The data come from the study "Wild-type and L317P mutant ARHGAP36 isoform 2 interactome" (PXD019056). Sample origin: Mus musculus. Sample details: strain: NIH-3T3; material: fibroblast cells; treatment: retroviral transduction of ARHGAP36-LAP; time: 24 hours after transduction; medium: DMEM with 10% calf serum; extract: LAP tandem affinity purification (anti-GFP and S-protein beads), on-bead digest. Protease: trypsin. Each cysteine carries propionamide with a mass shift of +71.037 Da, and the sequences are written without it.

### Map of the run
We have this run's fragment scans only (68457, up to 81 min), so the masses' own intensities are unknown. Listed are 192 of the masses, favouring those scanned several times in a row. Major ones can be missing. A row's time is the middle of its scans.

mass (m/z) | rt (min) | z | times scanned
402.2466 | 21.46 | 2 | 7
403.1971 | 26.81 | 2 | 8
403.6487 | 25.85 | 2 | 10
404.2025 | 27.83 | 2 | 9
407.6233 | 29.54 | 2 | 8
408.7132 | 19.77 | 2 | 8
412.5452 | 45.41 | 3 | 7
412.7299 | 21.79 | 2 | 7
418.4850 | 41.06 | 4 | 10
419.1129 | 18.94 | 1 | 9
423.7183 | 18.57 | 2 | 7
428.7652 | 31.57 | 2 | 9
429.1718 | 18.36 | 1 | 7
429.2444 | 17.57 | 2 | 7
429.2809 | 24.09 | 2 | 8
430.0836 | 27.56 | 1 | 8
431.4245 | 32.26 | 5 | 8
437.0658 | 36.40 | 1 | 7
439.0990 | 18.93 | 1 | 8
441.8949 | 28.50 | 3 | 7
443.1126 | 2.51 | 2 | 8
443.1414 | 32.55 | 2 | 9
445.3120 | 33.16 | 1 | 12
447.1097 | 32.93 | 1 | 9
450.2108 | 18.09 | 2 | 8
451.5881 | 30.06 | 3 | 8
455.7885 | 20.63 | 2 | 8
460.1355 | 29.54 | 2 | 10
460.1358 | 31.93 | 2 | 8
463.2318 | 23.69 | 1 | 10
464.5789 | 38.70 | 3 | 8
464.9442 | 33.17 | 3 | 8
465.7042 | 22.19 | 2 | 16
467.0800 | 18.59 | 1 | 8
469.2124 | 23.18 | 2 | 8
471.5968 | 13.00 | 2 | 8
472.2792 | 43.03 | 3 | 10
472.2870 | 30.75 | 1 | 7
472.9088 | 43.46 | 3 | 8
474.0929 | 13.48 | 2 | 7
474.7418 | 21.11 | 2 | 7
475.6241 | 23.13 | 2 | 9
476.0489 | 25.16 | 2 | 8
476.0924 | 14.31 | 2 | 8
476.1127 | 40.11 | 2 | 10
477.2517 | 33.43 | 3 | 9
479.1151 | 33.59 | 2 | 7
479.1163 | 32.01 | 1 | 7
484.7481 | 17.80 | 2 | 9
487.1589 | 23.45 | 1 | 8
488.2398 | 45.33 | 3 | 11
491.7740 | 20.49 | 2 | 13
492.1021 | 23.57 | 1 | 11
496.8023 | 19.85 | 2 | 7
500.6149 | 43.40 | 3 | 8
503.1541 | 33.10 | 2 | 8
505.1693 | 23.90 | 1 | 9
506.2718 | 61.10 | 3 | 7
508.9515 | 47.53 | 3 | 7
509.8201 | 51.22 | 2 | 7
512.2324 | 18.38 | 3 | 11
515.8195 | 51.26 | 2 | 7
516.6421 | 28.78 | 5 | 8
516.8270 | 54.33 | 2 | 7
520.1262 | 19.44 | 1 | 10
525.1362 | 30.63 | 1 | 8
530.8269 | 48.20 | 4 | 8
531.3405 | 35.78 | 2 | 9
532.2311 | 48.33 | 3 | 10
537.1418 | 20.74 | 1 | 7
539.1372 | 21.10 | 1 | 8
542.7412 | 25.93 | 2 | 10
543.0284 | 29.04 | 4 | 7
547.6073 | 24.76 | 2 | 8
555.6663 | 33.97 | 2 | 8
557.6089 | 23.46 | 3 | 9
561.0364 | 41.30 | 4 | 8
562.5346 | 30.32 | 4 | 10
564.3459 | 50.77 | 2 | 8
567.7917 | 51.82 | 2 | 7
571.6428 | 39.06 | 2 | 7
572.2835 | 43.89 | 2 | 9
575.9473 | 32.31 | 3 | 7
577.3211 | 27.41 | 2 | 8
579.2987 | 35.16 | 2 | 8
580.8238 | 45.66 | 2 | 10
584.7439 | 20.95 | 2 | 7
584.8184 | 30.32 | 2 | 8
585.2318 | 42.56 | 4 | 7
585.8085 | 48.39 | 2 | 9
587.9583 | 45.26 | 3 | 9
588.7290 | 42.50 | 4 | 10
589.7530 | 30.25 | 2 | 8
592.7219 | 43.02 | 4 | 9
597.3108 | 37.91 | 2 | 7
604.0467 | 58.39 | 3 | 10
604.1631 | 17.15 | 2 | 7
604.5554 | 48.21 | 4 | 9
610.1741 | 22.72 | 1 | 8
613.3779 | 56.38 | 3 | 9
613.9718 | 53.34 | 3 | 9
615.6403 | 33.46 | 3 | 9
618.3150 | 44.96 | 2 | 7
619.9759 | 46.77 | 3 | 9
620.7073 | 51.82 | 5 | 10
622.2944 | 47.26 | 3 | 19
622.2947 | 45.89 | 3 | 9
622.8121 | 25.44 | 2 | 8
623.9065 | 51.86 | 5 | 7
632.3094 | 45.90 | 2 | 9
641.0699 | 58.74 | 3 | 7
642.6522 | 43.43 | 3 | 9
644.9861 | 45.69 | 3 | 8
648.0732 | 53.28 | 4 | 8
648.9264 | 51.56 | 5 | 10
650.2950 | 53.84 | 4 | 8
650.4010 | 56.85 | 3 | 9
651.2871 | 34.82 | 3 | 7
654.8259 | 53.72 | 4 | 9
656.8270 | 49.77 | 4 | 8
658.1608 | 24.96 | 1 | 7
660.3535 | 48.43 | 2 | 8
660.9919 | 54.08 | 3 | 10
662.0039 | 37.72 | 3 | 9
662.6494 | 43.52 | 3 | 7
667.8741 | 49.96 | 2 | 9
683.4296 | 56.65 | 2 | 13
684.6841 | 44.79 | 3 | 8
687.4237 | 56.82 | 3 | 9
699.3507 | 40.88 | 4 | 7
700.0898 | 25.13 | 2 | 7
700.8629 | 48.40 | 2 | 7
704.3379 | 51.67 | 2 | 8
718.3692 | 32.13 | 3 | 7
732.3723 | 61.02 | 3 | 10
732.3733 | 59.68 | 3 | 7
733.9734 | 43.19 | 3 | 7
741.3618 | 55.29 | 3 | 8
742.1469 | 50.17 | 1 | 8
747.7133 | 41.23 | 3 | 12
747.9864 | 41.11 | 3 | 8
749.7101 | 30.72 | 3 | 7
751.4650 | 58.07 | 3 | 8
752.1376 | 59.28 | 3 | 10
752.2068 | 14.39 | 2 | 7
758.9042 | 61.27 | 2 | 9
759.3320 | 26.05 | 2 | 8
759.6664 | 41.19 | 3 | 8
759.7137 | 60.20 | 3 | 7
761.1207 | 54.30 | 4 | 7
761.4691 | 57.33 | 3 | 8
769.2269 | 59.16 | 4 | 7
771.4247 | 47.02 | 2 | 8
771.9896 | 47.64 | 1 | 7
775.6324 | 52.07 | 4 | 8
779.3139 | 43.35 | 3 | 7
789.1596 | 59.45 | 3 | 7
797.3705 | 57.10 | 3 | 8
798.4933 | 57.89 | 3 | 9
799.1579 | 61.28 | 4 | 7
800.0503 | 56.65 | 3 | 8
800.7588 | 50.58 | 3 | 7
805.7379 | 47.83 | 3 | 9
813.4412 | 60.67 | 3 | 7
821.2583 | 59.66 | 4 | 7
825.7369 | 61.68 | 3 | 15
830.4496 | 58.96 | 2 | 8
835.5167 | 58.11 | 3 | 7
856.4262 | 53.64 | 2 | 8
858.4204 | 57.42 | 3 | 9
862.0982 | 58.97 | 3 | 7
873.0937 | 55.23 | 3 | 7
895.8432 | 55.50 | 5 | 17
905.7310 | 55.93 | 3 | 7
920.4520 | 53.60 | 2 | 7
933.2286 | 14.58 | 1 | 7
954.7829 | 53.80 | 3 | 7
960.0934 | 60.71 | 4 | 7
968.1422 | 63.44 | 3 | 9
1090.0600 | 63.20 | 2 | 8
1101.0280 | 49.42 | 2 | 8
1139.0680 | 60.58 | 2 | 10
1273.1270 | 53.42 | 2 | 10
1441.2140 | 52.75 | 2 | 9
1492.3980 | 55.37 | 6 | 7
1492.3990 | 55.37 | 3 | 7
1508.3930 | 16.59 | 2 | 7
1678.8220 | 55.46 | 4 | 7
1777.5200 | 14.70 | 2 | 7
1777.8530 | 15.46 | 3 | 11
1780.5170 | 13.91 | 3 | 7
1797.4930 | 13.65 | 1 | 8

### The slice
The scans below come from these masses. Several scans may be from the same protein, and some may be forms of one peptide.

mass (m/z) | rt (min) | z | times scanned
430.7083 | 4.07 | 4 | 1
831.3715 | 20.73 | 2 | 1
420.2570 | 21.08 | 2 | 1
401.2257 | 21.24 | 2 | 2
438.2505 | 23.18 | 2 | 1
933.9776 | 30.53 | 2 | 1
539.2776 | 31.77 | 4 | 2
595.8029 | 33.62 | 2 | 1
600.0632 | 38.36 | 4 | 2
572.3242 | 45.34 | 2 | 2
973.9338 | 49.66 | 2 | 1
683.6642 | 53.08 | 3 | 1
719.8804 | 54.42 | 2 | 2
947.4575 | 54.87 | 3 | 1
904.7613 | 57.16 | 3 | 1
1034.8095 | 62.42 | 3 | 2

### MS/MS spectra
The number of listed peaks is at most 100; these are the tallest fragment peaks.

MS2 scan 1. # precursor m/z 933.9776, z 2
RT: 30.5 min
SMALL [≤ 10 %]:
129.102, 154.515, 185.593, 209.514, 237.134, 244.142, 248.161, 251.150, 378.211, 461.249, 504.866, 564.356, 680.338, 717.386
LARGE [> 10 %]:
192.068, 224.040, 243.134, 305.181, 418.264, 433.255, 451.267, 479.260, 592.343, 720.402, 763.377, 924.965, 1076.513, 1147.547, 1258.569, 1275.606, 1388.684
Annotation:
y2 248.161
y3 305.181
y4 418.264
y7 717.386
y10 1076.513
y11 1147.547
y12 1275.606
y13 1388.684
y14^2+ 763.377
b2 243.134
b4 479.260
b5 592.343
b6 720.402
y1-H2O 129.102
y12-NH3 1258.569
b4-H2O 461.249
a4 451.267
precursor-H2O^2+ 924.965
internal-VH 237.134
internal-HI 251.150
Candidate: EIVHIQAGQCGNQIGTK
Conf.: secure, 99%

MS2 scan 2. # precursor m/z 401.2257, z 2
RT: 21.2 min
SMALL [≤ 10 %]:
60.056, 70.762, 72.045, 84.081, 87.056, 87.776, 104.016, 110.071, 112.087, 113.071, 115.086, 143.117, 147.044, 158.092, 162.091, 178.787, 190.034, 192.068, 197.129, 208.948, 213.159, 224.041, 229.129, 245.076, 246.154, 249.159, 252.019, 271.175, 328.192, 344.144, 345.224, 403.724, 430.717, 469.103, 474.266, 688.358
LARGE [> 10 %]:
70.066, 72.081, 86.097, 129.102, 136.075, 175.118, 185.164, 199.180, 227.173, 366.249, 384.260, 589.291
Annotation:
y1 175.118
y2 246.154
y3 345.224
y4 474.266
y5 589.291
y6 688.358
b2 213.159
y1-NH3 158.092
y2-NH3 229.129
a2 185.164
internal-DE 245.076
internal-VDE 344.144
Imm-V 72.081
Imm-L/I 86.097
Imm-R-NH3 112.087
Candidate: LVDEVAR
Conf.: secure, 99%

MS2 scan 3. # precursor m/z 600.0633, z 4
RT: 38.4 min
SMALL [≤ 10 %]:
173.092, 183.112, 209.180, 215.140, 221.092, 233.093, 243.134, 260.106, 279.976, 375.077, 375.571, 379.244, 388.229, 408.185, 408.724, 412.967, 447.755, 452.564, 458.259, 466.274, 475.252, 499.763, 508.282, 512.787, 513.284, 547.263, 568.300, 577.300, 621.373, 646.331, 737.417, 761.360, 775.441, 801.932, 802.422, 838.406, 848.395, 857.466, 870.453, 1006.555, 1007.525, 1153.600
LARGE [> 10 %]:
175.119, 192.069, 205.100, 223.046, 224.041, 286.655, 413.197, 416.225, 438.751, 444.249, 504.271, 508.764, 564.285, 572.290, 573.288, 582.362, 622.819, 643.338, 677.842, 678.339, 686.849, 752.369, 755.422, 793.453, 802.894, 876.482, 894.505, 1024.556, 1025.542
Annotation: none
Candidate: not identified

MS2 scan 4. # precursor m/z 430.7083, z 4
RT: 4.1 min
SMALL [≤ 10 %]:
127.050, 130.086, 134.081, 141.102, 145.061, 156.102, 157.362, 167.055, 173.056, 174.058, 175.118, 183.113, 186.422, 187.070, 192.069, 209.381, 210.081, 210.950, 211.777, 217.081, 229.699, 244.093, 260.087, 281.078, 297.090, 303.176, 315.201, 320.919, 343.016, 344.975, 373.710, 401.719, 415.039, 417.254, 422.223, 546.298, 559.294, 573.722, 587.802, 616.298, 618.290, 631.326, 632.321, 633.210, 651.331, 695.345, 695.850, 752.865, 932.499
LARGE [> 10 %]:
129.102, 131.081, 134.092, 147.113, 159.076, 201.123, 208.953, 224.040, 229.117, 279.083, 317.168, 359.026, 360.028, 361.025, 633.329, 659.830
Annotation:
y1 147.113
y3 315.201
y10^2+ 559.294
y11^2+ 587.802
y12^2+ 631.326
y13^2+ 659.830
y14^2+ 695.345
y15^2+ 752.865
b2 159.076
y1-H2O 129.102
y1-NH3 130.086
y2-NH3 201.123
y13-NH3^2+ 651.331
a2 131.081
internal-GDA 244.093
internal-SGD 260.087
y14^2+ isotope 695.850
Candidate: ASGDAGSGSRPHHSTPAK
Conf.: secure, 99%

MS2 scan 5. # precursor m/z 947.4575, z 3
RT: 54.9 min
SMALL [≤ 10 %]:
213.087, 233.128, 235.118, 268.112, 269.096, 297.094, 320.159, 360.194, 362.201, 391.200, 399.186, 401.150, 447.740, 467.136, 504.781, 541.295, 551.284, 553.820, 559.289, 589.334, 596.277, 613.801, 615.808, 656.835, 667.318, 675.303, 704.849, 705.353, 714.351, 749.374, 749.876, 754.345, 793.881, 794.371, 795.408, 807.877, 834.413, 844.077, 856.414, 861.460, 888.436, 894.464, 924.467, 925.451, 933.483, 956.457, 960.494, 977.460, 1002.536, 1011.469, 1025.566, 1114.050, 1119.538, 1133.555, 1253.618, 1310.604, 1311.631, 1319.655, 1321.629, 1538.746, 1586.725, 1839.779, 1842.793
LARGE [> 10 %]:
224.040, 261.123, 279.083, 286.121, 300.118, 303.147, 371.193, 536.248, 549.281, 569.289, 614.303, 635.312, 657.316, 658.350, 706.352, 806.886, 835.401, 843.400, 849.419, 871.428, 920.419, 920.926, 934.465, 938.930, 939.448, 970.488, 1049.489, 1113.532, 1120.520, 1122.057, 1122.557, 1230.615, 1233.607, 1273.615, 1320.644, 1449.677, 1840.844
Annotation:
y8 861.460
y11 1253.618
y16^2+ 920.419
b3 300.118
b4 399.186
b6 569.289
b9 888.436
b6-H2O 551.284
b7-H2O 714.351
a6 541.295
y16^2+ isotope 920.926
Candidate: SPDVGLYGVIPECGETYQSDLAEAKK
Conf.: probable, 90%

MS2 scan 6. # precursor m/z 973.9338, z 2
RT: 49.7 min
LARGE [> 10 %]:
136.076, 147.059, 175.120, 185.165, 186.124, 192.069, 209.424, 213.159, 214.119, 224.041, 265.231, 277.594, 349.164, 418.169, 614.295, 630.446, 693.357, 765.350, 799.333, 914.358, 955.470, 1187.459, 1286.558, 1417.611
Annotation:
y1 175.120
y6 799.333
y7 914.358
y9 1187.459
y10 1286.558
y11 1417.611
b2 213.159
a2 185.165
Imm-Y 136.076
Candidate: VLESTMVCVDNSEYMR
Conf.: probable, 90%

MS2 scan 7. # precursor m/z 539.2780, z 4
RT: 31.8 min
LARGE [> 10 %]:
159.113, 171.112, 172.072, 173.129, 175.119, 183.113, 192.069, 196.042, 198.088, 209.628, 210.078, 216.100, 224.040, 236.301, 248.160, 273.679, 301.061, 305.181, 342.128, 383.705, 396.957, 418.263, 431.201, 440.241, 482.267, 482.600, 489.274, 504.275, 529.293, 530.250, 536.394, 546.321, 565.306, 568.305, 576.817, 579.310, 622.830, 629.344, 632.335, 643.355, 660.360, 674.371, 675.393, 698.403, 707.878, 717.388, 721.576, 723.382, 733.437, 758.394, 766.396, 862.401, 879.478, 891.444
Relative to scan 1, this peptide measures about 287.14 Da heavier. Shared peaks include that scan's y2, y3, y4 and y7. Shifted by that mass: scan 1's b4 to 766.396 (b6 here), b5 to 879.478 (b7 here).
Annotation:
y2 248.160
y3 305.181
y4 418.263
y5 546.321
y6 660.360
y7 717.388
y8 891.444
b5 629.344
b6 766.396
b6^2+ 383.705
b7 879.478
b7^2+ 440.241
b8^2+ 504.275
b10^2+ 568.305
b11^2+ 632.335
y5-NH3 529.293
y10-NH3^2+ 530.250
Candidate: MREIVHIQAGQCGNQIGTK
Conf.: secure, 99%

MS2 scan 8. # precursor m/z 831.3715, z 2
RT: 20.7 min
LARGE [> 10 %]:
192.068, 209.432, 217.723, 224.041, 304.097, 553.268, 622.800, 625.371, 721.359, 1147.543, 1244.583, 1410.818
Annotation:
y4 553.268
y6 721.359
y10 1147.543
y11 1244.583
y11^2+ 622.800
b2 304.097
Candidate: ECNPPNSQPASYQR
Conf.: probable, 90%

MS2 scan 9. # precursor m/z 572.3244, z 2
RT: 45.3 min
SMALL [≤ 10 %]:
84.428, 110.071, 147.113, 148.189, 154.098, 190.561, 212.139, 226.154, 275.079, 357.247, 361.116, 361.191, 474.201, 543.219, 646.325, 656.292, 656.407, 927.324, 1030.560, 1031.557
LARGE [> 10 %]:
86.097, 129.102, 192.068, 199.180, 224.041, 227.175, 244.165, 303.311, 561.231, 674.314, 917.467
Annotation:
y1 147.113
y2 244.165
y3 357.247
y6 656.407
y8 917.467
y9 1030.560
b2 227.175
b6 674.314
y1-H2O 129.102
y2-H2O 226.154
a2 199.180
a6 646.325
internal-CGE 361.116
internal-CGEL 474.201
Imm-L/I 86.097
y9 isotope 1031.557
Candidate: ILSCGELIPK
Conf.: secure, 99%

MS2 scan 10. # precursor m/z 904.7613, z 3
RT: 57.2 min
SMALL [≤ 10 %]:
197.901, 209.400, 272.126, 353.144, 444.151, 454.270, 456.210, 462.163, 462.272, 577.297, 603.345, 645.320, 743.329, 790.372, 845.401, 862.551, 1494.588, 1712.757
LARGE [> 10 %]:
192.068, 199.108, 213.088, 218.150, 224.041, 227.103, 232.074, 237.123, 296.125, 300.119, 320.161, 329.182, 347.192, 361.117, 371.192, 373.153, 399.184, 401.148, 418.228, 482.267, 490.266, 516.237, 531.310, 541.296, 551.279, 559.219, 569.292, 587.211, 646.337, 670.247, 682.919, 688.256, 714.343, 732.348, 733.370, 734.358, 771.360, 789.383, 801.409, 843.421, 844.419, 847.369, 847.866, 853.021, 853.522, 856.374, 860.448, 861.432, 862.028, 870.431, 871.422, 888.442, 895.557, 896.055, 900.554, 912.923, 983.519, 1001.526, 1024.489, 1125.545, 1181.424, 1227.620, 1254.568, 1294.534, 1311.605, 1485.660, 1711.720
Against scan 5, the neutral mass is about 128.09 Da lighter. Recurring here: scan 5's b3, b4, b6 and b9. Moved by the same mass, divided by the ion's charge: scan 5's y8 to 733.370 (y7 here), y11 to 1125.545 (y10 here), y16^2+ to 856.374 (y15^2+ here).
Annotation:
y2 218.150
y3 347.192
y4 418.228
y5 531.310
y6 646.337
y7 733.370
y8 861.432
y9 1024.489
y10 1125.545
y11 1254.568
y12 1311.605
y13 1485.660
y13^2+ 743.329
y15 1711.720
y15^2+ 856.374
y16^2+ 912.923
b3 300.119
b4 399.184
b5 456.210
b6 569.292
b7 732.348
b8 789.383
b9 888.442
b10 1001.526
b12 1227.620
y3-H2O 329.182
y8-H2O 843.421
y15-H2O^2+ 847.369
y15-NH3^2+ 847.866
b6-H2O 551.279
b7-H2O 714.343
b8-H2O 771.360
b9-H2O 870.431
b10-H2O 983.519
a3 272.126
a4 371.192
a6 541.296
a9 860.448
internal-PE-CO 199.108
internal-PD 213.088
internal-PE 227.103
internal-CG 232.074
internal-YGV 320.161
internal-ECG 361.117
internal-PEC 401.148
internal-CGET 462.163
internal-PECGE 587.211
internal-PDVGLY 645.320
internal-PECGET 688.256
Candidate: SPDVGLYGVIPECGETYQSDLAEAK
Conf.: secure, 99%

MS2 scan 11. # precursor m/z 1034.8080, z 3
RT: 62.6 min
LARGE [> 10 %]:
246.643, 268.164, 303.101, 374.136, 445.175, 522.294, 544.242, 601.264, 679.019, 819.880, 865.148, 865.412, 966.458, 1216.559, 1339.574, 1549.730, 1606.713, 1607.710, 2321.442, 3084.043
Annotation:
y4 522.294
y7 865.412
y8 966.458
y11 1339.574
y13 1549.730
y14 1606.713
b2 303.101
b3 374.136
b4 445.175
b5 544.242
b6 601.264
internal-GPL 268.164
y14 isotope 1607.710
Candidate: [Acetyl]-MEAAVGAPDGVDQGGVGPLEDETPMDAYLR
Conf.: probable, 90%

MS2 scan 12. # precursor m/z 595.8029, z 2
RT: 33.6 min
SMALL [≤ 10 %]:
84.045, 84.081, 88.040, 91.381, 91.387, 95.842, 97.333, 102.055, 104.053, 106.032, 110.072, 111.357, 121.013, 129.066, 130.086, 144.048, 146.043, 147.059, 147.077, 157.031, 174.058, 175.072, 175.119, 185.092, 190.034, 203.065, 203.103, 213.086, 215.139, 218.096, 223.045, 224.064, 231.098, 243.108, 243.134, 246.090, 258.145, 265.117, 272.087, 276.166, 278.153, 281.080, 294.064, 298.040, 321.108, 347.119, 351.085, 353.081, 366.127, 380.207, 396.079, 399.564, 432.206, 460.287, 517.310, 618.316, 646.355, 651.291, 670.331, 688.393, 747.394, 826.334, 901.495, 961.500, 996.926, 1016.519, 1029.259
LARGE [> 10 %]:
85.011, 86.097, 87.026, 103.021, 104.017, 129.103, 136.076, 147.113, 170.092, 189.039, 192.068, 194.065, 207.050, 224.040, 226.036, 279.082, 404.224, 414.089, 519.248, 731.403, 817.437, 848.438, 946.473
Annotation:
y1 175.119
y4 404.224
y5 519.248
y6 618.316
y7 731.403
y9 901.495
y10 1016.519
b2 175.072
b4 347.119
b3-H2O 272.087
a2 147.077
Imm-L/I 86.097
Imm-D 88.040
Candidate: SSDGILVDASAR
Conf.: secure, 99%

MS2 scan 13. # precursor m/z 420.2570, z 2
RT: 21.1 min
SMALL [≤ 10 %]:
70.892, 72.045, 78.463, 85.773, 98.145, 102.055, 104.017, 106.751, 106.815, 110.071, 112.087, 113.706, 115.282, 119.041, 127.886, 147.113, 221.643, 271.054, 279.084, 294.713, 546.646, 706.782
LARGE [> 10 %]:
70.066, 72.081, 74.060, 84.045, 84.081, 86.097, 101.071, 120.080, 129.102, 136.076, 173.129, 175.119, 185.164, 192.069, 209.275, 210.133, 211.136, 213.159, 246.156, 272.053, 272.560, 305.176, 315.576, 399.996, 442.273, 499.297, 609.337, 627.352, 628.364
Annotation:
y1 175.119
y2 246.156
y4 442.273
y4^2+ 221.643
y5 499.297
y6 627.352
b2 213.159
a2 185.164
Imm-P 70.066
Imm-V 72.081
Imm-Q-NH3 84.045
Imm-L/I 86.097
Imm-Q 101.071
Imm-R-NH3 112.087
Candidate: VIQGPVAR
Conf.: secure, 98%

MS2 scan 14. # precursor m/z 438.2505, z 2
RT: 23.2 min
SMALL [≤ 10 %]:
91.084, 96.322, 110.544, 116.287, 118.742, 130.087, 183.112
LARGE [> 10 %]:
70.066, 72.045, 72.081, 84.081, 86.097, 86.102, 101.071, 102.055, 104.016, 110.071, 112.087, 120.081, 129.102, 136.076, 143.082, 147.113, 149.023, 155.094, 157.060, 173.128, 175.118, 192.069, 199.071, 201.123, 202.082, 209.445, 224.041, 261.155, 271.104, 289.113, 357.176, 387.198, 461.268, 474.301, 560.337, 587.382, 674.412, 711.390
Annotation:
y1 175.118
y4 474.301
y5 587.382
y6 674.412
b2 202.082
b3 289.113
b3-H2O 271.104
Imm-V 72.081
Imm-L/I 86.097
Imm-R-NH3 112.087
Candidate: SNSITVVR
Conf.: secure, 98%

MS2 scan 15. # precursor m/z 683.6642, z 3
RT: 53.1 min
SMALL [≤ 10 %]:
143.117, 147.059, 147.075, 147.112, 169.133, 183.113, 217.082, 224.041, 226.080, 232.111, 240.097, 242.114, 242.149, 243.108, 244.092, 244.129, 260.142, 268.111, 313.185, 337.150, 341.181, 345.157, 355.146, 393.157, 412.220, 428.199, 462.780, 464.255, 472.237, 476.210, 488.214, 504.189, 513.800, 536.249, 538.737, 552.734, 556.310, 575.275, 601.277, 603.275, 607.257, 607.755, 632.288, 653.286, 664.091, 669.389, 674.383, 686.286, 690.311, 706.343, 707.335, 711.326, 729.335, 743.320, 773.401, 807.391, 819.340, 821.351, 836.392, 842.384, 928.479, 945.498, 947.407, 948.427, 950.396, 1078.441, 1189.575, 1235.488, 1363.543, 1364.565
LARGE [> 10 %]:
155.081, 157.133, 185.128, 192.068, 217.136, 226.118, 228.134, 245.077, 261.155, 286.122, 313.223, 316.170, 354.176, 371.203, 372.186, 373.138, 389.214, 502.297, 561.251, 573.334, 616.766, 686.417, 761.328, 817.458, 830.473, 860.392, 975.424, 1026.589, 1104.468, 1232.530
Annotation:
y1 147.112
y2 261.155
y3 389.214
y4 502.297
y5 573.334
y6 686.417
y7 817.458
y10 1189.575
y13^2+ 773.401
b2 155.081
b3 286.122
b5 504.189
b6 632.288
b7 761.328
b8 860.392
b9 975.424
b9^2+ 488.214
b10 1104.468
b10^2+ 552.734
b11 1232.530
b11^2+ 616.766
y2-NH3 244.129
y3-H2O 371.203
y3-NH3 372.186
y5-NH3 556.310
y6-NH3 669.389
y8-NH3 928.479
b3-H2O 268.111
b4-H2O 355.146
b7-H2O 743.320
b8-H2O 842.384
b11-H2O^2+ 607.755
internal-LA-CO 157.133
internal-LA 185.128
internal-DE-CO 217.082
internal-IQ 242.149
internal-QN 243.108
internal-DE 245.077
internal-MK 260.142
internal-AIQ 313.185
internal-MLA 316.170
internal-KEVD 472.237
Candidate: GPMSMKEVDEQMLAIQNK
Conf.: secure, 99%

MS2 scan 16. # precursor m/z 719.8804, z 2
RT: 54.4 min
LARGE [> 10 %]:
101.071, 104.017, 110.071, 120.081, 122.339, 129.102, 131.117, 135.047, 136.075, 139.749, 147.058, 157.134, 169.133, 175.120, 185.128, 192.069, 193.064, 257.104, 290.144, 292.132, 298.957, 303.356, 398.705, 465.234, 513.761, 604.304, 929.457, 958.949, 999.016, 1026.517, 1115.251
Annotation:
y1 175.120
y2 290.144
y5 604.304
y8 929.457
y8^2+ 465.234
y9 1026.517
y9^2+ 513.761
b2 185.128
a2 157.134
Candidate: ALLDPPLDLNSDR
Conf.: secure, 99%

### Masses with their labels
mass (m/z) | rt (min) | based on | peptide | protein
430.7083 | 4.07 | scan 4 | ASGDAGSGSRPHHSTPAK | Gtf3c1
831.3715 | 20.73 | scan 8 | ECNPPNSQPASYQR | Ppig
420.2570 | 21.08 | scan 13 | VIQGPVAR | Zfp57
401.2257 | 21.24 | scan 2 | LVDEVAR | Haus6
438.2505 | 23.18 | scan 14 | SNSITVVR | Zfp57
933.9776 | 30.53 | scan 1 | EIVHIQAGQCGNQIGTK | Tubb6
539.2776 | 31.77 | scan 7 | MREIVHIQAGQCGNQIGTK | Tubb6
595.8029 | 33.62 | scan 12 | SSDGILVDASAR | Haus6
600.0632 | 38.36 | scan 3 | not assigned | -
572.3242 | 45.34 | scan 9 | ILSCGELIPK | Ppig
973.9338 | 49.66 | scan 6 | VLESTMVCVDNSEYMR | Psmd4
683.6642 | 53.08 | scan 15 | GPMSMKEVDEQMLAIQNK | Tubb6
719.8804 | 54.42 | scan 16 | ALLDPPLDLNSDR | Sh3bp4
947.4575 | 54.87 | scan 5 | SPDVGLYGVIPECGETYQSDLAEAKK | Iqgap1
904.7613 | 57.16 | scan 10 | SPDVGLYGVIPECGETYQSDLAEAK | Iqgap1
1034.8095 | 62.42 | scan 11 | [Acetyl]-MEAAVGAPDGVDQGGVGPLEDETPMDAYLR | Otud4

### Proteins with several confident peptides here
- Scans 1, 7 and 15: 3 peptides of Tubulin beta-6 chain (Tubb6, Q922F4). These scans cover residues 1-19 and 319-336 of its 447 residues.
- Scans 2 and 12: 2 peptides of HAUS augmin-like complex, subunit 6 (Haus6, Q6NV99). These scans cover residues 538-544 and 605-616 of its 933 residues.
- Scans 5 and 10: 2 peptides of Ras GTPase-activating-like protein IQGAP1 (Iqgap1, Q9JKF1). These scans cover residues 648-673 of its 1657 residues.
- Scans 8 and 9: 2 peptides of Peptidyl-prolyl cis-trans isomerase G (Ppig, A2AR02). These scans cover residues 171-180 and 307-320 of its 752 residues.
- Scans 13 and 14: 2 peptides of Zinc finger protein 57 (Zfp57, Q8C6P8). These scans cover residues 230-237 and 252-259 of its 421 residues.